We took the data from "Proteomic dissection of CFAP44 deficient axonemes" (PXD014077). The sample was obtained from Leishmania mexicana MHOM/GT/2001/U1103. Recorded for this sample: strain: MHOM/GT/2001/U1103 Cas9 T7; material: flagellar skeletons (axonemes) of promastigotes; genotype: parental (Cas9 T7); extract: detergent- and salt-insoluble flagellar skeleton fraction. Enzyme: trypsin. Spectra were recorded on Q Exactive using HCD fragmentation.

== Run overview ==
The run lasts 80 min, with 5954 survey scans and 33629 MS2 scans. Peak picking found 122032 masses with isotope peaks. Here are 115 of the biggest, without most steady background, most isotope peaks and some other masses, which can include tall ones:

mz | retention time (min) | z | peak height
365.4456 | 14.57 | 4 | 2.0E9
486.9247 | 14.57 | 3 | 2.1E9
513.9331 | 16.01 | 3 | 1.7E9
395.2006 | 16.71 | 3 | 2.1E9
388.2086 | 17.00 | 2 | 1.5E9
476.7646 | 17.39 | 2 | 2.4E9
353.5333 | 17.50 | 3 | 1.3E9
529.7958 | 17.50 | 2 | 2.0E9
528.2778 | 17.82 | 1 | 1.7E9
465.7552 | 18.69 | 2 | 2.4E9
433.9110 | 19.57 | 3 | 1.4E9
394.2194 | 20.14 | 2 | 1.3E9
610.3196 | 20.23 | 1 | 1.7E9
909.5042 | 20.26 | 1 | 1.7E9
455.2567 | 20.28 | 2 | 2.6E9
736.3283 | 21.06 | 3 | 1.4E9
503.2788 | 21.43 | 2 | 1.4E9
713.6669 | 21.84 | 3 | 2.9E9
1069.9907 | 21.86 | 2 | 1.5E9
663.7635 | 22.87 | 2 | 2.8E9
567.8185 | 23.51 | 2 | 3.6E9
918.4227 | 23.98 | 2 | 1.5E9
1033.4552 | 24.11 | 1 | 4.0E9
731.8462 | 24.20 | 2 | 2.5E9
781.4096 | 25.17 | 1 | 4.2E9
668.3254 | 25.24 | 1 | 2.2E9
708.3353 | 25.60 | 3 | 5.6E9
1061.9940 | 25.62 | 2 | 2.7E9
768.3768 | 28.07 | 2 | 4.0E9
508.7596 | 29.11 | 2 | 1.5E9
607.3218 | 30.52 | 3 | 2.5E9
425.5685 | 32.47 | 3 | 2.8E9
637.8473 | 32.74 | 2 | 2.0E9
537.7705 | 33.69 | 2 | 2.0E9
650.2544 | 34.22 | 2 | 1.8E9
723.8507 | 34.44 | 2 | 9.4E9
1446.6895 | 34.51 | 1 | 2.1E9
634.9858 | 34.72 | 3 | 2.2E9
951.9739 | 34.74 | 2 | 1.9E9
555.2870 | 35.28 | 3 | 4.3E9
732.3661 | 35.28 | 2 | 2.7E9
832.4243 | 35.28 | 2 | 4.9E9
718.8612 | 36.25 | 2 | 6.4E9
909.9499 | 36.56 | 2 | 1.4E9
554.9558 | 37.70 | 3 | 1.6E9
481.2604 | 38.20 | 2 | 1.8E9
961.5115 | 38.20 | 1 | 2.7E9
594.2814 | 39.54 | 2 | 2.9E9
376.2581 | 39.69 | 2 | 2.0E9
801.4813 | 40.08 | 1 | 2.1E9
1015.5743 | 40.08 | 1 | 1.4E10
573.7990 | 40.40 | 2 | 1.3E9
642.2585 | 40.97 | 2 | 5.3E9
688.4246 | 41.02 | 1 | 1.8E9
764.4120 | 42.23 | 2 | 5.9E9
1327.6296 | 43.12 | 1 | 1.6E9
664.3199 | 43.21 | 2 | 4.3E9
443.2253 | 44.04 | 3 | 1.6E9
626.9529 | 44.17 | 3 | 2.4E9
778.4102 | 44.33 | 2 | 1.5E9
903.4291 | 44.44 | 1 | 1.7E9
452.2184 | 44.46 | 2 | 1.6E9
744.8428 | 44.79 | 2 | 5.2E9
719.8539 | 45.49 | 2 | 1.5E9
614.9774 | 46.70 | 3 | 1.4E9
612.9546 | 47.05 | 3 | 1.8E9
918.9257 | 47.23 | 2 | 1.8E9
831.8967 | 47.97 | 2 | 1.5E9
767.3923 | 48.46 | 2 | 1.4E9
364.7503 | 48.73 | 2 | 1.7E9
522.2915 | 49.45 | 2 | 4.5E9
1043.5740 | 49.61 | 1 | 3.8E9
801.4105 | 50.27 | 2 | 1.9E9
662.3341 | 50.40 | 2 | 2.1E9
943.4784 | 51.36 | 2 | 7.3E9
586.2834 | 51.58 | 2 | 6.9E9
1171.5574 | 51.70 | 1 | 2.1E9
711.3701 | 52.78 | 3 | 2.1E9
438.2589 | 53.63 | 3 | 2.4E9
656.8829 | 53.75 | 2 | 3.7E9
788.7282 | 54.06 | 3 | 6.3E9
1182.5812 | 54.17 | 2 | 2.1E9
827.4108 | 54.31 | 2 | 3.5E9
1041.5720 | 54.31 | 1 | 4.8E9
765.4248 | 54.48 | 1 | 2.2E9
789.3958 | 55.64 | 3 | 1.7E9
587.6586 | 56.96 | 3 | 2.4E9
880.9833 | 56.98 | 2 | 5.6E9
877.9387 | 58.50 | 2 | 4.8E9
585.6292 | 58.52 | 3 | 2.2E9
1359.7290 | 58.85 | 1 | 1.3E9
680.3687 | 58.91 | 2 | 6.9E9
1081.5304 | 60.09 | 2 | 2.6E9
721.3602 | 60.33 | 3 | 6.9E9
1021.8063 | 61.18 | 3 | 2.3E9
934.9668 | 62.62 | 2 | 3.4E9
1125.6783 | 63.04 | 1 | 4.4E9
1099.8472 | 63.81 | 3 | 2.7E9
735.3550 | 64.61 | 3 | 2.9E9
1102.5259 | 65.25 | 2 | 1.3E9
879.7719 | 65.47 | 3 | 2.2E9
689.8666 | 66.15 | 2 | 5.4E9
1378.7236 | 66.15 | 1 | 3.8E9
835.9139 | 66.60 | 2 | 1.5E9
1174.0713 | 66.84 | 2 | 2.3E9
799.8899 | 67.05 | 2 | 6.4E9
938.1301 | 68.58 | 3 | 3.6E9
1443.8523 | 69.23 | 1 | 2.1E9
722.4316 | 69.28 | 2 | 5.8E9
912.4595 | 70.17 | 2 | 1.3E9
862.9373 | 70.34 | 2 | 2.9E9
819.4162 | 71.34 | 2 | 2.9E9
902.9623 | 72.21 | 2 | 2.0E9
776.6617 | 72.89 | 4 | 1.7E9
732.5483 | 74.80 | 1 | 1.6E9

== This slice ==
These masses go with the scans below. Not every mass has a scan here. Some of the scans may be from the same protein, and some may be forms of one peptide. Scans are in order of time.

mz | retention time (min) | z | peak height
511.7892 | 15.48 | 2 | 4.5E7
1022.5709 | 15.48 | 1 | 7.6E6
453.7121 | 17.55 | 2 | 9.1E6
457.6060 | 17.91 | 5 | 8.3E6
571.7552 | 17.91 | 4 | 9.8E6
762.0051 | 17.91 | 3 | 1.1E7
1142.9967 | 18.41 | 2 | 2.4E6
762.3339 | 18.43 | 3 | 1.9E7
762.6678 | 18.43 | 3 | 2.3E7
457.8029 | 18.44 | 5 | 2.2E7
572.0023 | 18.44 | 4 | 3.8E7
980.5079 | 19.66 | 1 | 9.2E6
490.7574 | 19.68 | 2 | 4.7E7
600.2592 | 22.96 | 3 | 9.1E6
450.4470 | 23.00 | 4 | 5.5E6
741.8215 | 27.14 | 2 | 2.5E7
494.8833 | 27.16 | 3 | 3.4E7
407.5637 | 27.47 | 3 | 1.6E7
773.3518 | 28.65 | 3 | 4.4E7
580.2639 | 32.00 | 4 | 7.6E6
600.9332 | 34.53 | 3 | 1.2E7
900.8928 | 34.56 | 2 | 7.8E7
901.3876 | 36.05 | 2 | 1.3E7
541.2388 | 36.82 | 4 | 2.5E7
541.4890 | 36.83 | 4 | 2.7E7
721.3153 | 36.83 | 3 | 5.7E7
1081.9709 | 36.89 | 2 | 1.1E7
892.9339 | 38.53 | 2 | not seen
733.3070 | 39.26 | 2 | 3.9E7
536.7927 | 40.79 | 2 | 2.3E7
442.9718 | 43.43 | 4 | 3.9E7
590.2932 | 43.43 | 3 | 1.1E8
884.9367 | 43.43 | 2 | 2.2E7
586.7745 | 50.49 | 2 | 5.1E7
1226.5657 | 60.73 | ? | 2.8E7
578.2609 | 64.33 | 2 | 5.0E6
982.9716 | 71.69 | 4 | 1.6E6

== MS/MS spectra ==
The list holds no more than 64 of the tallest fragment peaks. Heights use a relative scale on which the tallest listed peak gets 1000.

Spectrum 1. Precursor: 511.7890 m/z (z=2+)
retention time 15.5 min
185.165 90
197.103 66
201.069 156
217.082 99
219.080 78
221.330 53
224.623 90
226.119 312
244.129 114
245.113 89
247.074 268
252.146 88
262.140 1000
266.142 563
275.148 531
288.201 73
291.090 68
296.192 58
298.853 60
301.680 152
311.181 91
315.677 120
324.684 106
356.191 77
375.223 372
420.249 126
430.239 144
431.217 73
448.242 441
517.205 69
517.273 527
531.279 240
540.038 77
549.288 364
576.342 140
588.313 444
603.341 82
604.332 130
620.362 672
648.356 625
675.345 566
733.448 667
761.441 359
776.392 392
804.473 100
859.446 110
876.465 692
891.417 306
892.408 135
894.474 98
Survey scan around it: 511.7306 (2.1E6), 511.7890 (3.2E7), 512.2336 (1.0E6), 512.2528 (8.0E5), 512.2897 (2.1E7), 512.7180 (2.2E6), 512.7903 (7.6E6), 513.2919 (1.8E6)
Possible peptides:
* RGPHTVLDK - almost certain
From: Uncharacterized protein (LMXM_30_1670, E9B1W7)
Ion assignments: 262.14 is y2; 876.47 is b8; 620.36 is a6; 733.45 is a7; 648.36 is b6; 266.14 is b5-H2O++; 275.15 is b5++; 448.24 is b4; 375.22 is y3; 549.29 is b5; 761.44 is b7; 531.28 is b5-H2O; 420.25 is a4; 315.68 is b6-H2O++; 244.13 is y2-H2O; 859.45 is b8-NH3; 324.68 is b6++; 311.18 is b3; 224.62 is b4++; 245.11 is y2-NH3; 431.22 is b4-NH3; 197.10 is b2-NH3

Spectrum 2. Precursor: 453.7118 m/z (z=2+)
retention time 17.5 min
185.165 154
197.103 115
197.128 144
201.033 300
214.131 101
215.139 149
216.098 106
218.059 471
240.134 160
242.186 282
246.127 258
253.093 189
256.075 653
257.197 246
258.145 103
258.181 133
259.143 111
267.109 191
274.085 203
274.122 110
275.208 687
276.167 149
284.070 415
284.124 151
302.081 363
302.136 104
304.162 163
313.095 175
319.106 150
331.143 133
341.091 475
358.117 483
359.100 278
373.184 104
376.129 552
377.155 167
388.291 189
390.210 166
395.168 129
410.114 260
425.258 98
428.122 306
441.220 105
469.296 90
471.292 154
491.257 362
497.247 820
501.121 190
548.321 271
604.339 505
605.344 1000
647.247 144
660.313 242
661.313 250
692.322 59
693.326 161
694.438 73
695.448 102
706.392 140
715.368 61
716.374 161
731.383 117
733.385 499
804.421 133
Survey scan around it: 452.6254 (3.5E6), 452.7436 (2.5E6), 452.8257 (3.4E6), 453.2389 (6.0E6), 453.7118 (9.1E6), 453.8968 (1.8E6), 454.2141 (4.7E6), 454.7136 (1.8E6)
Possible peptides:
* C[Pyro-carbamidomethyl]GTGC[Carbamidomethyl]IKK - more likely than not
From: Uncharacterized protein (LMXM_30_1670, E9B1W7), if the peptide is right
Ion assignments: 605.34 is y5; 275.21 is y2; 376.13 is internal GTGC[Carbamidomethyl]; 341.09 is b4-H2O; 284.07 is b3-H2O; 302.08 is b3; 201.03 is b2; 359.10 is b4; 548.32 is y4; 257.20 is y2-H2O; 274.09 is a3; 501.12 is b5-H2O; 388.29 is y3; 319.11 is internal TGC[Carbamidomethyl]; 706.39 is y6; 331.14 is internal GC[Carbamidomethyl]I; 258.18 is y2-NH3; 216.10 is internal GTG

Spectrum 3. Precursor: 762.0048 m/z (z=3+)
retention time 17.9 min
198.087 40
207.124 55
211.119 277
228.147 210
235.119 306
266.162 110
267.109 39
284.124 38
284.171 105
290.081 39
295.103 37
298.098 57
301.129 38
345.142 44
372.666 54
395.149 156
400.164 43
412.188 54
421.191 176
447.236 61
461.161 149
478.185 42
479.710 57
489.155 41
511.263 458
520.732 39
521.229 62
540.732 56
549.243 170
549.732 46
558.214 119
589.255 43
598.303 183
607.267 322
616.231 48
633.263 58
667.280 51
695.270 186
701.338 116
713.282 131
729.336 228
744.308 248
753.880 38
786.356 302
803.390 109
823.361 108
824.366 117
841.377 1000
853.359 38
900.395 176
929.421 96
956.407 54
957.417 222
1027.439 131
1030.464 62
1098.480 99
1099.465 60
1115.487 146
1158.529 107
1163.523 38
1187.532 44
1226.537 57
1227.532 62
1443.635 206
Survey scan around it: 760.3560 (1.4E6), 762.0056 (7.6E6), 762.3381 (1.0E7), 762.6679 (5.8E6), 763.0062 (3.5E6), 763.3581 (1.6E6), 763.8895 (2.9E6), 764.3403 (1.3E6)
Possible peptides:
* ARPADSMGNGTGAAADPHC[Carbamidomethyl]YHK - almost certain
From: Uncharacterized protein (LMXM_30_1670, E9B1W7)
Ion assignments: 841.38 is y6; 511.26 is b5; 607.27 is y4; 235.12 is internal PH; 786.36 is b8; 211.12 is b2-NH3; 729.34 is b7; 957.42 is b10; 228.15 is b2; 1443.64 is b16; 695.27 is internal PHC[Carbamidomethyl]YH; 598.30 is b6; 421.19 is y6++; 900.40 is b9; 549.24 is b12-H2O++; 395.15 is internal PHC[Carbamidomethyl]; 461.16 is internal HC[Carbamidomethyl]Y; 1115.49 is b12; 1027.44 is y8; 558.21 is internal PHC[Carbamidomethyl]Y; 701.34 is a7; 266.16 is y2-H2O; 284.17 is y2; 1098.48 is y9; 929.42 is a10; 521.23 is b11-NH3++; 1227.53 is y11 iso1; 447.24 is y3; 298.10 is internal HC[Carbamidomethyl]; 1226.54 is y11; 540.73 is y9-H2O++; 207.12 is internal PH-CO; 956.41 is y7; 372.67 is y5++; 589.26 is y4-H2O; 520.73 is b11-H2O++; 284.12 is internal PAD; 301.13 is internal YH

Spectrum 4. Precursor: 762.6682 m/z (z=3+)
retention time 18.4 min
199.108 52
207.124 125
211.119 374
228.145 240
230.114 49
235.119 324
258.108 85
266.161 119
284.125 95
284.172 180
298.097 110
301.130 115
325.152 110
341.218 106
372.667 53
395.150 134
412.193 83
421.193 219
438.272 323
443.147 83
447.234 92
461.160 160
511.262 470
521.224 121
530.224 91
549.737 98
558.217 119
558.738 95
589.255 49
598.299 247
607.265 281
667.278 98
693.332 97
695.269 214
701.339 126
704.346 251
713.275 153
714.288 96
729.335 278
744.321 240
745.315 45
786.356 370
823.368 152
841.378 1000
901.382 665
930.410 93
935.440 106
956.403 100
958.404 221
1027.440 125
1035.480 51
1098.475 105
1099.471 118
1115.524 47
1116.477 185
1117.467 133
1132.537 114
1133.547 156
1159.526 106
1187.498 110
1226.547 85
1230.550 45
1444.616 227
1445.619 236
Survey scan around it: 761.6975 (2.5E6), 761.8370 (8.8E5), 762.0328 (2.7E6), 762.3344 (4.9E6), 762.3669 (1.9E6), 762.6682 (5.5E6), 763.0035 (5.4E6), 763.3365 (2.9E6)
Possible peptides:
* ARPADSMGN[Deamidated]GTGAAADPHC[Carbamidomethyl]YHK via the M+1 peak - highly likely
From: Uncharacterized protein (LMXM_30_1670, E9B1W7)
Ion assignments: 841.38 is y6; 901.38 is b9; 511.26 is b5; 211.12 is b2-NH3; 786.36 is b8; 235.12 is internal PH; 607.27 is y4; 729.34 is b7; 598.30 is b6; 744.32 is y5; 228.15 is b2; 1445.62 is b16 iso1; 1444.62 is b16; 958.40 is b10; 421.19 is y6++; 695.27 is internal PHC[Carbamidomethyl]YH; 1116.48 is b12; 284.17 is y2; 461.16 is internal HC[Carbamidomethyl]Y; 395.15 is internal PHC[Carbamidomethyl]; 701.34 is a7; 207.12 is internal PH-CO; 1027.44 is y8; 521.22 is b11-H2O++; 266.16 is y2-H2O; 558.22 is internal PHC[Carbamidomethyl]Y; 1099.47 is y9 iso1; 301.13 is internal YH; 298.10 is internal HC[Carbamidomethyl]; 1187.50 is b13; 1098.48 is y9; 956.40 is y7; 549.74 is y9++; 714.29 is b16-NH3++; 284.13 is internal PAD; 558.74 is b12++; 930.41 is a10; 447.23 is y3; 530.22 is b11++; 258.11 is internal AAD; 1226.55 is y11; 372.67 is y5++; 230.11 is internal TGA; 589.26 is y4-H2O

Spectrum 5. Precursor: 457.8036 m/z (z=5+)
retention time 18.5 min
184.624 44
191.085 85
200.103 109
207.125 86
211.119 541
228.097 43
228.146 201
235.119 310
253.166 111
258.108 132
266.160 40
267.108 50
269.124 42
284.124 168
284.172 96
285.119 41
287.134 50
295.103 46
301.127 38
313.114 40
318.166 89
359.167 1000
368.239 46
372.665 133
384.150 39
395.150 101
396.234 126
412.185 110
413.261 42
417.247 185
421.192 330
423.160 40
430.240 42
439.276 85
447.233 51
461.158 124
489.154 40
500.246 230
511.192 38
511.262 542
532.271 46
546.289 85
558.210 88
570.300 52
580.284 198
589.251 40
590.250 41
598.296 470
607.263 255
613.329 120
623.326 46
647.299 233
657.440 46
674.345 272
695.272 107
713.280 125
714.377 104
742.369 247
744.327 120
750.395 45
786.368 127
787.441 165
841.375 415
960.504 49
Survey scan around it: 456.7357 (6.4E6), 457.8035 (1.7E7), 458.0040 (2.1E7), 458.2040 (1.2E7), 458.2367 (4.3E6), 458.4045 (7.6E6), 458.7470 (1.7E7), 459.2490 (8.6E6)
Relative to scan 3, this peptide measures about 0.99 Da heavier. Shared peaks include scan 3's b6, b8, y2, y3, y4, y5++, y6 and y6++.
Possible peptides:
* ARPADSMGN[Deamidated]GTGAAADPHC[Carbamidomethyl]YHK - highly likely
* ARPADSMGNGTGAAADPHC[Carbamidomethyl]YHK via the M+1 peak - less likely
Either deamidation, or the instrument picked a heavier isotope.
From: Uncharacterized protein (LMXM_30_1670, E9B1W7)
Ion assignments for the first candidate: 511.26 is b5; 211.12 is b2-NH3; 598.30 is b6; 841.38 is y6; 421.19 is y6++; 607.26 is y4; 228.15 is b2; 580.28 is b6-H2O; 284.12 is internal PAD; 372.67 is y5++; 258.11 is internal AAD; 786.37 is b8; 396.23 is b4; 461.16 is internal HC[Carbamidomethyl]Y; 744.33 is y5; 200.10 is internal GAA; 695.27 is internal PHC[Carbamidomethyl]YH; 395.15 is internal PHC[Carbamidomethyl]; 284.17 is y2; 558.21 is internal PHC[Carbamidomethyl]Y; 570.30 is a6; 447.23 is y3; 287.13 is internal GTGA; 368.24 is a4; 266.16 is y2-H2O; 589.25 is y4-H2O

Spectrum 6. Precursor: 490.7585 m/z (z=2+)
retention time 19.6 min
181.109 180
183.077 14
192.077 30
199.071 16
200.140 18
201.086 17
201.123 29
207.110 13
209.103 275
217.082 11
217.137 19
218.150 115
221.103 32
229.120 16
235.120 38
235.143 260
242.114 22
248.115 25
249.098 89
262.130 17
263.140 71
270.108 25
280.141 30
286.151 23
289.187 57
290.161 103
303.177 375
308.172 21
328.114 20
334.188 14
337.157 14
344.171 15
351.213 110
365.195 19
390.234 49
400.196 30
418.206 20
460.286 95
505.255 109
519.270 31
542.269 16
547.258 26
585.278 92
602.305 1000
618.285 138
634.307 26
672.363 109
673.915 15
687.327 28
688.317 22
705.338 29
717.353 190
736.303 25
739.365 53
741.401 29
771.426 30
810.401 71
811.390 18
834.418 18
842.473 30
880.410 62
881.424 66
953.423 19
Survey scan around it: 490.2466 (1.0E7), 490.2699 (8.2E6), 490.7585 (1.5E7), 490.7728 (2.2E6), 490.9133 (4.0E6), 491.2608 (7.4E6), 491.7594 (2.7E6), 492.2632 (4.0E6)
Possible peptides:
* VAAHPGSWR - almost certain
From: Uncharacterized protein (LMXM_30_1670, E9B1W7)
Ion assignments: 602.31 is y5; 505.26 is y4; 585.28 is y5-NH3; 810.40 is y7; 739.37 is y6; 280.14 is internal AAH; 242.11 is internal PGS; 344.17 is y2-NH3
Likely co-fragmented peptide: VYVEADQR (2+), giving 263.14 is b2; 303.18 is y2; 418.21 is y3; 618.29 is y5; 717.35 is y6; 880.41 is y7

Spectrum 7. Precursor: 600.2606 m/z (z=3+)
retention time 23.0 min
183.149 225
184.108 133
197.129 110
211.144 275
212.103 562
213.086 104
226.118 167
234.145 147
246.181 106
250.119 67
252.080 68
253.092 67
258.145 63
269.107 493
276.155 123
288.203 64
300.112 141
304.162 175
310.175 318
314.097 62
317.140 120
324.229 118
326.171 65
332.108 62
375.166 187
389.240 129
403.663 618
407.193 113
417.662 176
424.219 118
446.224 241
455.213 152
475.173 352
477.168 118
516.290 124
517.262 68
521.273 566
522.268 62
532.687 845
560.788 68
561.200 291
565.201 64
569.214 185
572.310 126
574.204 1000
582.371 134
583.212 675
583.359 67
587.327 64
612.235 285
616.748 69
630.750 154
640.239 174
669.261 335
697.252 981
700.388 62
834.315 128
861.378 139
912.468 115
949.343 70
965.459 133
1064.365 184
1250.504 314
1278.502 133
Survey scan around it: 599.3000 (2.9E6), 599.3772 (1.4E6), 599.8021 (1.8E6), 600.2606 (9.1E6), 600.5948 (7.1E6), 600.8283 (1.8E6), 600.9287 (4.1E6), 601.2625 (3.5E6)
Possible peptides:
* C[Carbamidomethyl]RC[Carbamidomethyl]YGHDDTLPNYK - almost certain
From: Uncharacterized protein (LMXM_30_1670, E9B1W7)
Ion assignments: 574.20 is b9-H2O++; 697.25 is b5; 532.69 is b8++; 583.21 is b9++; 521.27 is y4; 212.10 is internal PN; 475.17 is b7++; 669.26 is a5; 310.18 is y2; 1250.50 is a10; 612.24 is a4; 211.14 is internal LP; 183.15 is internal LP-CO; 375.17 is internal PNY; 1064.37 is b8; 417.66 is b6++; 640.24 is b4; 630.75 is b10-H2O++; 300.11 is b2-NH3; 184.11 is internal PN-CO; 965.46 is y8; 1278.50 is b10; 834.32 is b6; 317.14 is b2; 477.17 is b3; 424.22 is y3; 407.19 is y3-NH3; 949.34 is b7; 253.09 is internal HD; 332.11 is internal DDT; 314.10 is internal DDT-H2O

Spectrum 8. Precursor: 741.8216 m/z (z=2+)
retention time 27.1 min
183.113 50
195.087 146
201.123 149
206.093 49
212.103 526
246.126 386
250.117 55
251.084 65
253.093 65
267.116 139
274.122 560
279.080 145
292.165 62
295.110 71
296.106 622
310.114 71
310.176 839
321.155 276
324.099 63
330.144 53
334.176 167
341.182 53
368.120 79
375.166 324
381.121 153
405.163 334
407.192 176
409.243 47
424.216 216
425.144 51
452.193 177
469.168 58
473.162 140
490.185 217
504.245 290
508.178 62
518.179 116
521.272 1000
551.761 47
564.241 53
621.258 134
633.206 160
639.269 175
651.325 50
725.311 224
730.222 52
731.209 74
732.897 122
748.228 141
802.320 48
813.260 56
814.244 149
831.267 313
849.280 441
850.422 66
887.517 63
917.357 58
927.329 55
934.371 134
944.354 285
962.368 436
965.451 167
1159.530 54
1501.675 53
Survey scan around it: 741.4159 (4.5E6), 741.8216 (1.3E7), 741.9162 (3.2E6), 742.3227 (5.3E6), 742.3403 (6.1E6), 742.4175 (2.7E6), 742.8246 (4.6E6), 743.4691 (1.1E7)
Relative to scan 7, the neutral mass is about 316.13 Da lighter. The peaks in common include scan 7's y2, y3, y4 and y8. Moved by the same mass: scan 7's b4 to 324.10 (b2 here), b5 to 381.12 (b3 here), b6 to 518.18 (b4 here), b7 to 633.21 (b5 here), b8 to 748.23 (b6 here).
Possible peptides:
* C[Carbamidomethyl]YGHDDTLPNYK - almost certain
From: Uncharacterized protein (LMXM_30_1670, E9B1W7)
Ion assignments: 521.27 is y4; 310.18 is y2; 296.11 is a2; 212.10 is internal PN; 849.28 is b7; 962.37 is b8; 375.17 is internal PNY; 831.27 is b7-H2O; 504.25 is y4-NH3; 944.35 is b8-H2O; 490.19 is a4; 424.22 is y3; 407.19 is y3-NH3; 965.45 is y8; 633.21 is b5; 381.12 is b3; 195.09 is internal GH; 748.23 is b6; 934.37 is a8; 518.18 is b4; 368.12 is internal HDD; 310.11 is internal GHD; 850.42 is y7; 253.09 is internal HD; 324.10 is b2; 292.17 is y2-H2O; 469.17 is internal HDDT; 1159.53 is y10; 730.22 is b6-H2O; 425.14 is b7++; 551.76 is y9++

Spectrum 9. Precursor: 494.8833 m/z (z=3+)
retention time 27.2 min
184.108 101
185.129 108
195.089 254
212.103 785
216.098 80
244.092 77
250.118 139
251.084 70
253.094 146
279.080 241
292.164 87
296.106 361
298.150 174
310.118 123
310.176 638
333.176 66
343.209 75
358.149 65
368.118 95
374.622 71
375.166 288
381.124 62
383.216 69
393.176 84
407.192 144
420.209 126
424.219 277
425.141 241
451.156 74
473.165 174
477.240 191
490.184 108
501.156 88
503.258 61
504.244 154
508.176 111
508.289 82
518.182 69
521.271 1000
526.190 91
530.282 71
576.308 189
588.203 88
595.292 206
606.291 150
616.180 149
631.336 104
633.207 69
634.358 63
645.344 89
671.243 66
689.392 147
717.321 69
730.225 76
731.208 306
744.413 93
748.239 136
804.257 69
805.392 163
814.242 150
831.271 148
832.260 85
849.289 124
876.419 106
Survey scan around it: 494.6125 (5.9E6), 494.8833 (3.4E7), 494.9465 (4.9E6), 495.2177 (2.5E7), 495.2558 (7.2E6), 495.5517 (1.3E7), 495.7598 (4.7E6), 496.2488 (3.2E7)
Same neutral mass as scan 8, at another charge and at about the same time. The peaks in common include that scan's b4, b5, b6, b7, b7++, y2, y3 and y4.
Possible peptides:
* C[Carbamidomethyl]YGHDDTLPNYK - almost certain
From: Uncharacterized protein (LMXM_30_1670, E9B1W7)
Ion assignments: 521.27 is y4; 310.18 is y2; 296.11 is a2; 375.17 is internal PNY; 424.22 is y3; 425.14 is b7++; 504.24 is y4-NH3; 831.27 is b7-H2O; 407.19 is y3-NH3; 748.24 is b6; 849.29 is b7; 490.18 is a4; 368.12 is internal HDD; 292.16 is y2-H2O; 730.23 is b6-H2O; 374.62 is b6++; 518.18 is b4; 633.21 is b5; 358.15 is internal YGH; 634.36 is y5; 381.12 is b3; 503.26 is y4-H2O
Likely co-fragmented peptide: RSVHDVVLVGGSTR (3+), giving 343.21 is b3; 477.24 is y5; 576.31 is y6; 595.29 is b5; 689.39 is y7

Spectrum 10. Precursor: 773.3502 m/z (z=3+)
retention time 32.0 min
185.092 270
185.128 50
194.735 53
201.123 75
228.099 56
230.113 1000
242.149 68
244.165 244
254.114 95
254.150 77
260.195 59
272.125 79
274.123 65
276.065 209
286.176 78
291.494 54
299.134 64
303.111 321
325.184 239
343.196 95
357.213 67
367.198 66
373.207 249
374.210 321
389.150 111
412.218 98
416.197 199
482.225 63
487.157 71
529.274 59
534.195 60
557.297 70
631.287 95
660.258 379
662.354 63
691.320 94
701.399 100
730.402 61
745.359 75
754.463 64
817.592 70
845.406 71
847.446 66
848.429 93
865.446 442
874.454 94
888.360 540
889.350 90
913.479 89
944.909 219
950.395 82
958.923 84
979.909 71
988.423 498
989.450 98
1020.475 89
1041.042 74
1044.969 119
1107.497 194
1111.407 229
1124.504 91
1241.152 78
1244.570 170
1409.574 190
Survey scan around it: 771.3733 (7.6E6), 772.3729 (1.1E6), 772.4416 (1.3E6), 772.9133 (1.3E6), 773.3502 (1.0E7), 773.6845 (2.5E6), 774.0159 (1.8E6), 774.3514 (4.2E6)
Possible peptides:
* SAALSLGC[Carbamidomethyl]C[Carbamidomethyl]HHSGDQYGWRR - highly likely
From: Uncharacterized protein (LMXM_30_1670, E9B1W7)
Ion assignments: 230.11 is b3; 888.36 is y14++; 988.42 is y16++; 865.45 is y6; 325.18 is b4-H2O; 944.91 is y15++; 1107.50 is y9-NH3; 1244.57 is y10-NH3; 1044.97 is y17++; 412.22 is b5-H2O; 343.20 is b4; 631.29 is y10++; 691.32 is y11-NH3++; 848.43 is y6-NH3; 1124.50 is y9; 1020.48 is y8-NH3; 201.12 is internal LS; 979.91 is y16-NH3++; 557.30 is y4-NH3; 482.23 is y7-NH3++; 185.13 is internal AL

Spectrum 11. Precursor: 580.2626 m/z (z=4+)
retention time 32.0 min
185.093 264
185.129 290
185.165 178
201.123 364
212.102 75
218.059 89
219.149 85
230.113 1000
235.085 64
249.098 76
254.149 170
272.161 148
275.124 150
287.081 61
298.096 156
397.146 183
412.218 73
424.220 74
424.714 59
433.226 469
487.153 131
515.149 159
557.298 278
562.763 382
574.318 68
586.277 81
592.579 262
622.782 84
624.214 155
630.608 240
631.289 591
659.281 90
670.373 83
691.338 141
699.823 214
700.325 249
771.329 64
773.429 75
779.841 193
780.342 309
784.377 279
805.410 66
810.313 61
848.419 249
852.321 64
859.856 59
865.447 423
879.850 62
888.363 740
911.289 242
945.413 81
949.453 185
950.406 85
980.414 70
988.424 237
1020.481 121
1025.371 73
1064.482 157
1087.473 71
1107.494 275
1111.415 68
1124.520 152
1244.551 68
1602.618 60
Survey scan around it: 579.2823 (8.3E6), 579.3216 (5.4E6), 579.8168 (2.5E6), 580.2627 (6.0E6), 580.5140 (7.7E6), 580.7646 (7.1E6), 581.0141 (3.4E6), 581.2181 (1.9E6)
Same neutral mass as scan 10, at another charge and at about the same time. Recurring here: scan 10's b3, y6, y9, y10++, y14++ and y16++.
Possible peptides:
* SAALSLGC[Carbamidomethyl]C[Carbamidomethyl]HHSGDQYGWRR - almost certain
From: Uncharacterized protein (LMXM_30_1670, E9B1W7)
Ion assignments: 230.11 is b3; 888.36 is y14++; 631.29 is y10++; 433.23 is y6++; 865.45 is y6; 562.76 is y9++; 201.12 is internal LS; 780.34 is y12++ iso1; 185.13 is internal AL; 557.30 is y4-NH3; 1107.49 is y9-NH3; 592.58 is y14+++; 848.42 is y6-NH3; 700.33 is y11++ iso1; 988.42 is y16++; 699.82 is y11++; 779.84 is y12++; 397.15 is internal HSGD; 254.15 is internal ALS-H2O; 515.15 is internal GC[Carbamidomethyl]C[Carbamidomethyl]H; 298.10 is internal C[Carbamidomethyl]H; 1124.52 is y9; 275.12 is internal HH; 272.16 is internal ALS; 659.28 is y16+++; 218.06 is internal GC[Carbamidomethyl]; 622.78 is y10-NH3++; 212.10 is b3-H2O; 412.22 is b5-H2O; 574.32 is y4; 1244.55 is y10-NH3; 771.33 is y12-NH3++; 879.85 is y14-NH3++; 424.71 is y6-NH3++; 859.86 is y13++

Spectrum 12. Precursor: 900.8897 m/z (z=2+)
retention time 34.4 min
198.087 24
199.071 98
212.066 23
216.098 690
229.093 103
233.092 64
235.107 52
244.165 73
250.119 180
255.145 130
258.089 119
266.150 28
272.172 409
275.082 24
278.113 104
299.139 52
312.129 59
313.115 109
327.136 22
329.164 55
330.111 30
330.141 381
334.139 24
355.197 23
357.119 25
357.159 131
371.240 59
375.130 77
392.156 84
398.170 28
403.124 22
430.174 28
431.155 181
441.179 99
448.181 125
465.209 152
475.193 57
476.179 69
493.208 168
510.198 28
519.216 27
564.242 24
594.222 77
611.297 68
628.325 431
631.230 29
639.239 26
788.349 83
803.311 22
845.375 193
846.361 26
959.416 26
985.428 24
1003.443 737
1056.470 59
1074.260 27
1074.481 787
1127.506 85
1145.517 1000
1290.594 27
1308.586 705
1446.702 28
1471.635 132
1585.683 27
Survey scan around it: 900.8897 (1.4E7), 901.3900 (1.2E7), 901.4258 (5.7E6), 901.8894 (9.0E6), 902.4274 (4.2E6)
Possible peptides:
* TNNYYAATGGC[Carbamidomethyl]PC[Carbamidomethyl]VPR - almost certain
From: Uncharacterized protein (LMXM_30_1670, E9B1W7)
Ion assignments: 1145.52 is y11; 1074.48 is y10; 1003.44 is y9; 1308.59 is y12; 216.10 is b2; 628.33 is y5; 272.17 is y2; 330.14 is b3; 845.38 is y7; 250.12 is internal NY-CO; 493.21 is b4; 465.21 is a4; 1471.64 is y13; 357.16 is internal PC[Carbamidomethyl]V; 255.15 is y2-NH3; 258.09 is internal C[Carbamidomethyl]P; 313.12 is b3-NH3; 278.11 is internal NY; 229.09 is internal NN; 441.18 is internal NYY; 199.07 is b2-NH3; 1127.51 is y11-H2O; 392.16 is internal NNY; 788.35 is y6; 476.18 is b4-NH3; 611.30 is y5-NH3; 312.13 is b3-H2O; 371.24 is y3; 1056.47 is y10-H2O; 475.19 is b4-H2O; 235.11 is internal YA; 299.14 is internal YY-CO; 398.17 is internal YYA; 1585.68 is y14; 639.24 is b5-NH3; 198.09 is b2-H2O; 275.08 is internal GGC[Carbamidomethyl]; 985.43 is y9-H2O; 327.14 is internal YY

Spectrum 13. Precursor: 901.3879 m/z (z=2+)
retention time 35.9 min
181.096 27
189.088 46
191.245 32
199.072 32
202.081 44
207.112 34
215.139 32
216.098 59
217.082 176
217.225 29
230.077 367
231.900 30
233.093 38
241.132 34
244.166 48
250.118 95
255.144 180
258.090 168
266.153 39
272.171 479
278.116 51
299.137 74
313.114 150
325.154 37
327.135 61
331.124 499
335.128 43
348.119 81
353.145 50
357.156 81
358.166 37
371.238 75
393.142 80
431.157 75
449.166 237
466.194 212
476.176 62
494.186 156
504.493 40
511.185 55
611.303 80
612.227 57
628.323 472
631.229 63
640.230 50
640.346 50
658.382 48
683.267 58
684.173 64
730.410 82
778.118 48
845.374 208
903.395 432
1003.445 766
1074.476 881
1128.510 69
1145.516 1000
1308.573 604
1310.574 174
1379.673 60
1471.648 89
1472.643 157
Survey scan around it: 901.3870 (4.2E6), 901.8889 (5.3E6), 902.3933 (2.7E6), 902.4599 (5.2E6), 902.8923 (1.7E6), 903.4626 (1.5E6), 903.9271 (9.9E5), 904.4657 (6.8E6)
Compared with scan 12, this peptide measures about 1.00 Da heavier. Shared peaks include that scan's y3, y5, y7, y9, y10, y11, y12 and y13.
Possible peptides:
* TN[Deamidated]NYYAATGGC[Carbamidomethyl]PC[Carbamidomethyl]VPR - highly likely
* TNN[Deamidated]YYAATGGC[Carbamidomethyl]PC[Carbamidomethyl]VPR - less likely
The doubt is over which residue is modified.
From: Uncharacterized protein (LMXM_30_1670, E9B1W7)
Ion assignments for the first candidate: 1145.52 is y11; 1074.48 is y10; 1003.45 is y9; 1308.57 is y12; 331.12 is b3; 272.17 is y2; 628.32 is y5; 230.08 is internal N[Deamidated]N; 466.19 is a4; 845.37 is y7; 255.14 is y2-NH3; 217.08 is b2; 258.09 is internal C[Carbamidomethyl]P; 1472.64 is y13 iso1; 494.19 is b4; 313.11 is b3-H2O; 1471.65 is y13; 357.16 is internal PC[Carbamidomethyl]V; 611.30 is y5-NH3; 393.14 is internal N[Deamidated]NY; 371.24 is y3; 299.14 is internal YY-CO; 476.18 is b4-H2O; 327.14 is internal YY; 216.10 is internal TGG; 640.23 is b5-NH3; 189.09 is a2; 202.08 is internal N[Deamidated]N-CO; 199.07 is b2-H2O

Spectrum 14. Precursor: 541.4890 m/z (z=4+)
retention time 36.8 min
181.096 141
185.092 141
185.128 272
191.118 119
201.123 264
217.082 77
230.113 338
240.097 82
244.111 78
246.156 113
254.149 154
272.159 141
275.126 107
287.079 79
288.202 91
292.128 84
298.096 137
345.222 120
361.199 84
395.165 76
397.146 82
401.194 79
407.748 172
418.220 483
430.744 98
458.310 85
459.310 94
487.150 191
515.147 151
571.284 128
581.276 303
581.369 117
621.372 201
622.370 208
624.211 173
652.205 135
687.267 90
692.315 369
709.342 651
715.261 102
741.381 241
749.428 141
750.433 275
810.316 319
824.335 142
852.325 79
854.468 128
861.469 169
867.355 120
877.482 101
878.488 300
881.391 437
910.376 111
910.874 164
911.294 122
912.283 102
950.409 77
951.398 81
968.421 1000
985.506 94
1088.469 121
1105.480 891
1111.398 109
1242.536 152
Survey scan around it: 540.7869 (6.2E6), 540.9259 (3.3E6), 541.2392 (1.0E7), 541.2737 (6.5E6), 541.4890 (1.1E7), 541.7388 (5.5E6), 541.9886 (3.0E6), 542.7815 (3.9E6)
Possible peptides:
* SAALSLGC[Carbamidomethyl]C[Carbamidomethyl]HHSGDQYGWR via the M+1 peak - almost certain
From: Uncharacterized protein (LMXM_30_1670, E9B1W7)
Ion assignments: 968.42 is y8; 1105.48 is y9; 709.34 is y5; 418.22 is y3; 881.39 is y7; 230.11 is b3; 810.32 is y13++; 185.13 is internal AL; 201.12 is internal LS; 910.87 is y15++ iso1; 254.15 is internal ALS-H2O; 1242.54 is y10; 515.15 is internal GC[Carbamidomethyl]C[Carbamidomethyl]H; 272.16 is internal ALS; 298.10 is internal C[Carbamidomethyl]H; 910.38 is y15++; 275.13 is internal HH; 361.20 is y2; 292.13 is internal QY; 397.15 is internal HSGD; 951.40 is y8-NH3; 401.19 is y3-NH3; 950.41 is y8-H2O

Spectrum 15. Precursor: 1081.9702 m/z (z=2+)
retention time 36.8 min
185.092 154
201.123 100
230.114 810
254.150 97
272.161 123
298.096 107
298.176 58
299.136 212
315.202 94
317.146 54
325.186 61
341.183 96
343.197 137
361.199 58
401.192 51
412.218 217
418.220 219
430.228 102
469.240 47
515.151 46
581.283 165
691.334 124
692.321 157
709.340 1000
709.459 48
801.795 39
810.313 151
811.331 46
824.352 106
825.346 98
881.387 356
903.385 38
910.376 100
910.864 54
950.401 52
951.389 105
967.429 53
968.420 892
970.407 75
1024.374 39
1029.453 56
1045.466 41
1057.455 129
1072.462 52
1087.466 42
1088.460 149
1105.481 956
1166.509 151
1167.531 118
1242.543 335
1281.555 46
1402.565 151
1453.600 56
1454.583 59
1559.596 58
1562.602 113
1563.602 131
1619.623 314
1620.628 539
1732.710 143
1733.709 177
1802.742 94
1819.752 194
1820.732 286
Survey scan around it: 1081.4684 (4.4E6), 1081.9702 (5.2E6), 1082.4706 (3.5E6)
Possible peptides:
* SAALSLGC[Carbamidomethyl]C[Carbamidomethyl]HHSGDQYGWR via the M+1 peak - almost certain
From: Uncharacterized protein (LMXM_30_1670, E9B1W7)
Ion assignments: 709.34 is y5; 1105.48 is y9; 968.42 is y8; 230.11 is b3; 1620.63 is y13 iso1; 881.39 is y7; 1242.54 is y10; 1619.62 is y13; 418.22 is y3; 412.22 is b5-H2O; 1819.75 is y15; 1733.71 is y14 iso1; 581.28 is y4; 692.32 is y5-NH3; 810.31 is y13++; 1402.57 is y11; 1088.46 is y9-NH3; 1732.71 is y14; 343.20 is b4; 1563.60 is y12 iso1; 1057.46 is b10; 272.16 is internal ALS; 1562.60 is y12; 298.10 is internal C[Carbamidomethyl]H; 951.39 is y8-NH3; 430.23 is b5; 201.12 is internal LS; 910.38 is y15++; 254.15 is internal ALS-H2O; 315.20 is a4; 325.19 is b4-H2O; 361.20 is y2; 1029.45 is y18-NH3++; 1453.60 is b14; 950.40 is y8-H2O; 1072.46 is precursor-H2O++; 401.19 is y3-NH3; 1281.56 is b12; 515.15 is internal GC[Carbamidomethyl]C[Carbamidomethyl]H; 1087.47 is y9-H2O; 801.80 is y13-NH3++

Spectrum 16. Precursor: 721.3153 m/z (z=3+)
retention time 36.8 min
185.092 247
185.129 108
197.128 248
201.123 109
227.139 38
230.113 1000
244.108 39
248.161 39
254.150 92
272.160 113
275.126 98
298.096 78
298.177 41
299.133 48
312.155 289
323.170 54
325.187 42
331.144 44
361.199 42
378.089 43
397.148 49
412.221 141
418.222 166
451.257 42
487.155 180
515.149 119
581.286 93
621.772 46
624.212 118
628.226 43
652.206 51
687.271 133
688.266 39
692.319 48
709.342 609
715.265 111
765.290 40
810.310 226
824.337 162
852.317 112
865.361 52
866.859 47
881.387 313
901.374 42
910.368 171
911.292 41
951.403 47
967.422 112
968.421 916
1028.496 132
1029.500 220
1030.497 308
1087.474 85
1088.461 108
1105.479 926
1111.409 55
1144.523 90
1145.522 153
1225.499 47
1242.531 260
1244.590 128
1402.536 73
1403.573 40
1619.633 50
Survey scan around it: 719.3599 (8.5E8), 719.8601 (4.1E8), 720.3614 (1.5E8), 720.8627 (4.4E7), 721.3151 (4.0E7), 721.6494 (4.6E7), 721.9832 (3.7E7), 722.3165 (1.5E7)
Against scan 11, this peptide measures about 156.10 Da lighter. Shared peaks include that scan's b3. Shifted by that mass, divided by the ion's charge: scan 11's y4 to 418.22 (y3 here), y6 to 709.34 (y5 here), y9 to 968.42 (y8 here), y11++ to 621.77 (y10++ here), y14++ to 810.31 (y13++ here).
Possible peptides:
* SAALSLGC[Carbamidomethyl]C[Carbamidomethyl]HHSGDQYGWR - almost certain
From: Uncharacterized protein (LMXM_30_1670, E9B1W7)
Ion assignments: 230.11 is b3; 1105.48 is y9; 968.42 is y8; 709.34 is y5; 881.39 is y7; 1242.53 is y10; 810.31 is y13++; 910.37 is y15++; 418.22 is y3; 412.22 is b5-H2O; 515.15 is internal GC[Carbamidomethyl]C[Carbamidomethyl]H; 272.16 is internal ALS; 201.12 is internal LS; 185.13 is internal AL; 1088.46 is y9-NH3; 275.13 is internal HH; 581.29 is y4; 254.15 is internal ALS-H2O; 1087.47 is y9-H2O; 298.10 is internal C[Carbamidomethyl]H; 1619.63 is y13; 397.15 is internal HSGD; 692.32 is y5-NH3; 1225.50 is y10-NH3; 866.86 is y14++; 951.40 is y8-NH3; 621.77 is y10++; 331.14 is internal LGC[Carbamidomethyl]; 378.09 is internal GC[Carbamidomethyl]C[Carbamidomethyl]; 325.19 is b4-H2O; 361.20 is y2; 901.37 is b17++; 244.11 is internal GW

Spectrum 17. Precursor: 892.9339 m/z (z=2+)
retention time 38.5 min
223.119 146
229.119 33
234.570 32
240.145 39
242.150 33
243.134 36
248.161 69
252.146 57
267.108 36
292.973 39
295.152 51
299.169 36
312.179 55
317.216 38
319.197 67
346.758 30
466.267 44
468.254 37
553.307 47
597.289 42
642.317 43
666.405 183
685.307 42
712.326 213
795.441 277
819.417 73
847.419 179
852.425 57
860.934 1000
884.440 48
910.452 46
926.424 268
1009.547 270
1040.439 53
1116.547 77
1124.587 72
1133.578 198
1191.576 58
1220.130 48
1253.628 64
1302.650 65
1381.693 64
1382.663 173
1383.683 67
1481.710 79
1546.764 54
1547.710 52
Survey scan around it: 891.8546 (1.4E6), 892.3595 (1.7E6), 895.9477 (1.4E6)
Possible peptides:
* M[Oxidation]RVEEDVDELAGIHR - almost certain
From: Uncharacterized protein (LMXM_30_1670, E9B1W7)
Ion assignments: 860.93 is precursor-CH4SO++; 795.44 is y7; 1009.55 is y9; 926.42 is b8-CH4SO; 712.33 is b6-CH4SO; 666.41 is y6; 1382.66 is y12; 1481.71 is y13; 819.42 is y14++; 1124.59 is y10; 1253.63 is y11; 312.18 is y2; 295.15 is y2-NH3; 240.15 is b2-CH4SO; 468.25 is b4-CH4SO; 242.15 is internal LAG

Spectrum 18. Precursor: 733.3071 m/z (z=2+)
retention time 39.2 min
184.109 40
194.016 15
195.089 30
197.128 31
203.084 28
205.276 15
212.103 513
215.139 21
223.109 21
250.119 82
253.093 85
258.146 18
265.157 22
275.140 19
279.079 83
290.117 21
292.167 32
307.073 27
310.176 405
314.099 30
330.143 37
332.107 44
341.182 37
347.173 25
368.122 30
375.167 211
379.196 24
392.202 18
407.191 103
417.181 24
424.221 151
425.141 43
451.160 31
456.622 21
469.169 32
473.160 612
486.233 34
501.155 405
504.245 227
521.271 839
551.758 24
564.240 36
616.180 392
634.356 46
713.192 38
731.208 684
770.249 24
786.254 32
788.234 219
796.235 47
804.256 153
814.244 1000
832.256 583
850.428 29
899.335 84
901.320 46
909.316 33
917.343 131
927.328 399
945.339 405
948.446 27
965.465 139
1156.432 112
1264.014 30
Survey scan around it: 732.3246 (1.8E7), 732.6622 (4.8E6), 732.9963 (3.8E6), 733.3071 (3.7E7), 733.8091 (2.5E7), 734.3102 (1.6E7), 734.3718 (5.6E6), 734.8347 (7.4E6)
Compared with scan 9, this peptide measures about 17.03 Da lighter. Recurring here: scan 9's y2, y3, y4 and y5. Moved by the same mass: scan 9's b4 to 501.16, b5 to 616.18, b6 to 731.21, b7 to 832.26.
Possible peptides:
* C[Pyro-carbamidomethyl]YGHDDTLPNYK - more likely than not
From: Uncharacterized protein (LMXM_30_1670, E9B1W7), if the peptide is right
Ion assignments: 814.24 is b7-H2O; 521.27 is y4; 731.21 is b6; 473.16 is a4; 832.26 is b7; 212.10 is internal PN; 501.16 is b4; 945.34 is b8; 310.18 is y2; 927.33 is b8-H2O; 616.18 is b5; 504.25 is y4-NH3; 375.17 is internal PNY; 804.26 is a7; 424.22 is y3; 965.47 is y8; 917.34 is a8; 1156.43 is b10; 407.19 is y3-NH3; 253.09 is internal HD; 279.08 is a2; 634.36 is y5; 332.11 is internal DDT; 425.14 is internal GHDD; 184.11 is internal PN-CO; 713.19 is b6-H2O; 292.17 is y2-H2O; 469.17 is internal HDDT; 197.13 is internal TL-H2O; 195.09 is internal GH; 314.10 is internal DDT-H2O; 368.12 is internal HDD; 850.43 is y7; 307.07 is b2; 551.76 is y9++; 215.14 is internal TL

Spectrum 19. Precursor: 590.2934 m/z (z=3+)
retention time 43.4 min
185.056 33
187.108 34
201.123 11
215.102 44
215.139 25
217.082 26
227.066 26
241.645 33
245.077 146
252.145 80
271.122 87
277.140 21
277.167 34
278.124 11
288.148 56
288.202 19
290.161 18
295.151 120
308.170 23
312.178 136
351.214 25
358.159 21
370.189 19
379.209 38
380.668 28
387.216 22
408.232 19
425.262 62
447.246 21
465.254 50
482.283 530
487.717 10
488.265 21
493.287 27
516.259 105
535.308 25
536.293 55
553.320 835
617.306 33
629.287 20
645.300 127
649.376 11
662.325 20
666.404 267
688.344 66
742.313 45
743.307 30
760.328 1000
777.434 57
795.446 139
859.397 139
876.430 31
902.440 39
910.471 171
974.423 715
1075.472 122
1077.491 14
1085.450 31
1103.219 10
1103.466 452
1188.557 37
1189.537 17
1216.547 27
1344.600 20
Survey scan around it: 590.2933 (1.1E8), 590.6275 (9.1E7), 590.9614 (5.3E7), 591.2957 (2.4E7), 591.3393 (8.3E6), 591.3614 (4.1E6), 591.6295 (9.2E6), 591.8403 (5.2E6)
Relative to scan 17, this peptide measures about 15.99 Da lighter. Recurring here: that scan's y2, y6 and y7.
Possible peptides:
* MRVEEDVDELAGIHR - almost certain
From: Uncharacterized protein (LMXM_30_1670, E9B1W7)
Ion assignments: 760.33 is b6; 553.32 is y5; 974.42 is b8; 482.28 is y4; 1103.47 is b9; 666.40 is y6; 910.47 is y8; 245.08 is internal ED; 795.45 is y7; 859.40 is b7; 312.18 is y2; 645.30 is b5; 1075.47 is a9; 295.15 is y2-NH3; 516.26 is b4; 271.12 is b2-NH3; 425.26 is y3; 777.43 is y7-H2O; 288.15 is b2; 536.29 is y5-NH3; 465.25 is y4-NH3; 742.31 is b6-H2O; 215.10 is internal DV; 379.21 is internal AGIH; 1188.56 is a10; 277.17 is y5++; 187.11 is internal DV-CO; 617.31 is a5; 241.65 is y4++; 1085.45 is b9-H2O; 743.31 is b6-NH3; 380.67 is b6++; 1216.55 is b10; 217.08 is internal ED-CO; 227.07 is internal ED-H2O; 308.17 is internal GIH; 387.22 is b3; 358.16 is internal VEE; 488.27 is a4; 1344.60 is b12; 408.23 is y3-NH3; 370.19 is b3-NH3; 649.38 is y6-NH3; 487.72 is b8++

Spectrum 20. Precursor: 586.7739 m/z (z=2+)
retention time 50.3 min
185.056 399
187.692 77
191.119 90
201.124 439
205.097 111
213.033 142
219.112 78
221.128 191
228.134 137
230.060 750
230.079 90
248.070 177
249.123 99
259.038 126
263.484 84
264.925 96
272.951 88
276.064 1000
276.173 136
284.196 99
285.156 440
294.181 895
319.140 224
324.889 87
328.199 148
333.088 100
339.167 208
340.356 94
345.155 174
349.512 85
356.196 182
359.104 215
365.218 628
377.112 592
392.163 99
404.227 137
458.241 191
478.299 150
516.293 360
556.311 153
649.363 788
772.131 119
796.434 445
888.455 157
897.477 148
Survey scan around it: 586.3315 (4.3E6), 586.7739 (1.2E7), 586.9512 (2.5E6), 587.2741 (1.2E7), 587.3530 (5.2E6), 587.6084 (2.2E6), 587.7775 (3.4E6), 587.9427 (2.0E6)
Possible peptides:
* C[Carbamidomethyl]DTFGNLAFK - almost certain
From: Uncharacterized protein (LMXM_30_1670, E9B1W7)
Ion assignments: 276.06 is b2; 294.18 is y2; 649.36 is y6; 365.22 is y3; 377.11 is b3; 796.43 is y7; 285.16 is internal GNL; 319.14 is internal FGN; 359.10 is b3-H2O; 221.13 is internal TF-CO; 248.07 is a2; 478.30 is y4; 897.48 is y8; 228.13 is internal NL; 205.10 is internal FG; 249.12 is internal TF; 191.12 is internal AF-CO; 219.11 is internal AF

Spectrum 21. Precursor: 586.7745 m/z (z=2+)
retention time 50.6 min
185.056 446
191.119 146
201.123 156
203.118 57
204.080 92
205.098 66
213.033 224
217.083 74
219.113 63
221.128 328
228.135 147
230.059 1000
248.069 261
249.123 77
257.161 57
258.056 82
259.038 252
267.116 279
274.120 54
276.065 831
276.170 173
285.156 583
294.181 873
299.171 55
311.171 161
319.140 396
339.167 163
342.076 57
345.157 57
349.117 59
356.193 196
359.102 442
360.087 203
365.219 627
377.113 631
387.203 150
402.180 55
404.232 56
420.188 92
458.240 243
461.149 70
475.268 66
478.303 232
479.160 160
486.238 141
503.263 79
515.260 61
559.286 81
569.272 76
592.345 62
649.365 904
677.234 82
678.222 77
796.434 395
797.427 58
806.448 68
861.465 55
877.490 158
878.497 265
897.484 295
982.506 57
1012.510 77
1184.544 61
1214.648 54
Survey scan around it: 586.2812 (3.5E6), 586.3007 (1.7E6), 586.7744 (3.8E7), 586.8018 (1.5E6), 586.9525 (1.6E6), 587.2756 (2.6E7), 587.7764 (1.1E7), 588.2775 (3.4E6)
Same precursor as scan 20 and at about the same time. The peaks in common include scan 20's b2, b3, y2, y3, y4, y6, y7 and y8.
Possible peptides:
* C[Carbamidomethyl]DTFGNLAFK - almost certain
From: Uncharacterized protein (LMXM_30_1670, E9B1W7)
Ion assignments: 649.37 is y6; 294.18 is y2; 276.07 is b2; 377.11 is b3; 365.22 is y3; 285.16 is internal GNL; 359.10 is b3-H2O; 319.14 is internal FGN; 796.43 is y7; 221.13 is internal TF-CO; 897.48 is y8; 248.07 is a2; 478.30 is y4; 356.19 is internal GNLA; 276.17 is y2-H2O; 228.14 is internal NL; 191.12 is internal AF-CO; 420.19 is internal TFGN; 677.23 is b6-H2O; 258.06 is b2-H2O; 249.12 is internal TF; 1012.51 is y9; 678.22 is b6-NH3; 217.08 is internal DT; 205.10 is internal FG; 219.11 is internal AF; 592.35 is y5; 349.12 is a3; 299.17 is internal NLA

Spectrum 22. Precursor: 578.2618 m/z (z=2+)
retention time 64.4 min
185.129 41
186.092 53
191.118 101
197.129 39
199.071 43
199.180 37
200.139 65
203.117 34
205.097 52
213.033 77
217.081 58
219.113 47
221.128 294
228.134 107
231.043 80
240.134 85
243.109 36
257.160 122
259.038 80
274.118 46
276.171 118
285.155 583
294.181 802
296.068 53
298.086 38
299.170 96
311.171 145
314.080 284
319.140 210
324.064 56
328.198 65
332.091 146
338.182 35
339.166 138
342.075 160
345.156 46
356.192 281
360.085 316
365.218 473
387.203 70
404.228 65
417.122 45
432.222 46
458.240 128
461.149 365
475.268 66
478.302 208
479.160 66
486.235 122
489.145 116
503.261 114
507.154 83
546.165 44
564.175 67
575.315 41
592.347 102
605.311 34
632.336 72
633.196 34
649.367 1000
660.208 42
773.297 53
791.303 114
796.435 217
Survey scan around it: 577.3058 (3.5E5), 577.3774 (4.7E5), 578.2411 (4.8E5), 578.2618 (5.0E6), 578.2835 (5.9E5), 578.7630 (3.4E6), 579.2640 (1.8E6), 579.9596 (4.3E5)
Against scan 20, this peptide measures about 17.02 Da lighter. The peaks in common include that scan's y2, y3, y4, y6 and y7. Shifted by that mass: that scan's b2 to 259.04, b3 to 360.09.
Possible peptides:
* C[Pyro-carbamidomethyl]DTFGNLAFK - more likely than not
From: Uncharacterized protein (LMXM_30_1670, E9B1W7), if the peptide is right
Ion assignments: 649.37 is y6; 294.18 is y2; 285.16 is internal GNL; 365.22 is y3; 360.09 is b3; 356.19 is internal GNLA; 796.44 is y7; 319.14 is internal FGN; 478.30 is y4; 342.08 is b3-H2O; 332.09 is a3; 276.17 is y2-H2O; 489.15 is b4-H2O; 791.30 is b7; 228.13 is internal NL; 592.35 is y5; 191.12 is internal AF-CO; 299.17 is internal NLA; 507.15 is b4; 259.04 is b2; 231.04 is a2; 632.34 is y6-NH3; 564.18 is b5; 479.16 is a4; 200.14 is internal NL-CO; 217.08 is internal DT; 773.30 is b7-H2O; 205.10 is internal FG; 219.11 is internal AF; 432.22 is internal FGNL; 546.17 is b5-H2O; 199.07 is internal DT-H2O; 660.21 is b6-H2O; 185.13 is internal LA; 575.32 is y5-NH3

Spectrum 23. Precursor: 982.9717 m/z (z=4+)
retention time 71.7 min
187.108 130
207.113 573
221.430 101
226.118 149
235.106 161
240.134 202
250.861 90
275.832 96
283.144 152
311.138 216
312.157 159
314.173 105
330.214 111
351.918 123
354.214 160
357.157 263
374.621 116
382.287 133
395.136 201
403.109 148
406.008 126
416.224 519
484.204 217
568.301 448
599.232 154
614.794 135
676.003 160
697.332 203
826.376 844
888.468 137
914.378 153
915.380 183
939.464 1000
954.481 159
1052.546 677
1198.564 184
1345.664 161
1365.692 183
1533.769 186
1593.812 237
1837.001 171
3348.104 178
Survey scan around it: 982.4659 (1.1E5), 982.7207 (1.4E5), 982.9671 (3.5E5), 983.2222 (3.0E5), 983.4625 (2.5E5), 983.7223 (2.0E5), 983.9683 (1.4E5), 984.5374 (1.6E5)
Possible peptides:
* AYC[Carbamidomethyl]PVDGDDLSDVSSASPQKLEDLEALILEEHQQR via the M+1 peak - highly likely
From: Uncharacterized protein (LMXM_30_1670, E9B1W7)
Ion assignments: 939.46 is y7; 826.38 is y6; 1052.55 is y8; 207.11 is a2; 568.30 is y4; 357.16 is internal C[Carbamidomethyl]PV; 1593.81 is y13; 484.20 is internal PVDGD; 697.33 is y5; 395.14 is b3; 1365.69 is y11; 235.11 is b2; 354.21 is internal PQK; 599.23 is internal PVDGDD; 226.12 is internal PQ; 403.11 is internal DGDD; 187.11 is internal VS

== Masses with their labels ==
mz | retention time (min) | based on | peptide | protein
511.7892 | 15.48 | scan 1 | RGPHTVLDK | Uncharacterized protein (E9B1W7)
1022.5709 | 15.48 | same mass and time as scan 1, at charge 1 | RGPHTVLDK | Uncharacterized protein (E9B1W7)
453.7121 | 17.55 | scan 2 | C[Pyro-carbamidomethyl]GTGC[Carbamidomethyl]IKK (uncertain) | Uncharacterized protein (E9B1W7), if the peptide is right
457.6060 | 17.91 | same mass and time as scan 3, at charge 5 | ARPADSMGNGTGAAADPHC[Carbamidomethyl]YHK | Uncharacterized protein (E9B1W7)
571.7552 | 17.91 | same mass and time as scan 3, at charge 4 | ARPADSMGNGTGAAADPHC[Carbamidomethyl]YHK | Uncharacterized protein (E9B1W7)
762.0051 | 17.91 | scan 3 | ARPADSMGNGTGAAADPHC[Carbamidomethyl]YHK | Uncharacterized protein (E9B1W7)
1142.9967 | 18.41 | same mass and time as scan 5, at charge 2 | ARPADSMGN[Deamidated]GTGAAADPHC[Carbamidomethyl]YHK | Uncharacterized protein (E9B1W7)
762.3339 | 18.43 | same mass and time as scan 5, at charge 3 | ARPADSMGN[Deamidated]GTGAAADPHC[Carbamidomethyl]YHK | Uncharacterized protein (E9B1W7)
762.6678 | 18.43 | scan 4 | ARPADSMGN[Deamidated]GTGAAADPHC[Carbamidomethyl]YHK via the M+1 peak | Uncharacterized protein (E9B1W7)
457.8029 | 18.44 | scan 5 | ARPADSMGN[Deamidated]GTGAAADPHC[Carbamidomethyl]YHK | Uncharacterized protein (E9B1W7)
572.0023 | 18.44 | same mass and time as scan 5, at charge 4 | ARPADSMGN[Deamidated]GTGAAADPHC[Carbamidomethyl]YHK | Uncharacterized protein (E9B1W7)
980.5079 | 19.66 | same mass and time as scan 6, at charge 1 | VAAHPGSWR | Uncharacterized protein (E9B1W7)
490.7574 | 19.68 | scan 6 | VAAHPGSWR | Uncharacterized protein (E9B1W7)
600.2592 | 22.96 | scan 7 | C[Carbamidomethyl]RC[Carbamidomethyl]YGHDDTLPNYK | Uncharacterized protein (E9B1W7)
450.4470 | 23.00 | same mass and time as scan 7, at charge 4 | C[Carbamidomethyl]RC[Carbamidomethyl]YGHDDTLPNYK | Uncharacterized protein (E9B1W7)
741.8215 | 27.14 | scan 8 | C[Carbamidomethyl]YGHDDTLPNYK | Uncharacterized protein (E9B1W7)
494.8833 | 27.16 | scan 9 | C[Carbamidomethyl]YGHDDTLPNYK | Uncharacterized protein (E9B1W7)
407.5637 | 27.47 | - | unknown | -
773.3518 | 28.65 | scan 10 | SAALSLGC[Carbamidomethyl]C[Carbamidomethyl]HHSGDQYGWRR | Uncharacterized protein (E9B1W7)
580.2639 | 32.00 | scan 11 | SAALSLGC[Carbamidomethyl]C[Carbamidomethyl]HHSGDQYGWRR | Uncharacterized protein (E9B1W7)
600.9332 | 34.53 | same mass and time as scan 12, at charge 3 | TNNYYAATGGC[Carbamidomethyl]PC[Carbamidomethyl]VPR | Uncharacterized protein (E9B1W7)
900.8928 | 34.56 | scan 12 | TNNYYAATGGC[Carbamidomethyl]PC[Carbamidomethyl]VPR | Uncharacterized protein (E9B1W7)
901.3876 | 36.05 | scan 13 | TN[Deamidated]NYYAATGGC[Carbamidomethyl]PC[Carbamidomethyl]VPR (site uncertain) | Uncharacterized protein (E9B1W7)
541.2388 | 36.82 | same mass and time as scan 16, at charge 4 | SAALSLGC[Carbamidomethyl]C[Carbamidomethyl]HHSGDQYGWR | Uncharacterized protein (E9B1W7)
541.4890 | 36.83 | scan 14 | SAALSLGC[Carbamidomethyl]C[Carbamidomethyl]HHSGDQYGWR via the M+1 peak | Uncharacterized protein (E9B1W7)
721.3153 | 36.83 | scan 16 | SAALSLGC[Carbamidomethyl]C[Carbamidomethyl]HHSGDQYGWR | Uncharacterized protein (E9B1W7)
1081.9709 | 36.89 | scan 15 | SAALSLGC[Carbamidomethyl]C[Carbamidomethyl]HHSGDQYGWR via the M+1 peak | Uncharacterized protein (E9B1W7)
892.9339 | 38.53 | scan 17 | M[Oxidation]RVEEDVDELAGIHR | Uncharacterized protein (E9B1W7)
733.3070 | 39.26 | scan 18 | C[Pyro-carbamidomethyl]YGHDDTLPNYK (uncertain) | Uncharacterized protein (E9B1W7), if the peptide is right
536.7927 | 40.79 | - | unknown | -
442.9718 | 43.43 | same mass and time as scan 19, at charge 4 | MRVEEDVDELAGIHR | Uncharacterized protein (E9B1W7)
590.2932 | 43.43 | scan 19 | MRVEEDVDELAGIHR | Uncharacterized protein (E9B1W7)
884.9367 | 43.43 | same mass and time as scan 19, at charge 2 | MRVEEDVDELAGIHR | Uncharacterized protein (E9B1W7)
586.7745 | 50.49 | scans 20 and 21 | C[Carbamidomethyl]DTFGNLAFK | Uncharacterized protein (E9B1W7)
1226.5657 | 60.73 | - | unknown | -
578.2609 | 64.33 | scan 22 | C[Pyro-carbamidomethyl]DTFGNLAFK (uncertain) | Uncharacterized protein (E9B1W7), if the peptide is right
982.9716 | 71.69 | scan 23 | AYC[Carbamidomethyl]PVDGDDLSDVSSASPQKLEDLEALILEEHQQR via the M+1 peak | Uncharacterized protein (E9B1W7)

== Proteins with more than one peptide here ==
- Scans 1, 3, 4, 5, 6, 7, 8, 9, 10, 11, 12, 13, 14, 15, 16, 17, 19, 20, 21 and 23: 11 peptides of Uncharacterized protein (LMXM_30_1670, E9B1W7). These scans cover residues 23-58, 65-89, 110-137, 145-154 and 159-208 of its 282 residues. Scans 2, 18 and 22 may belong here too.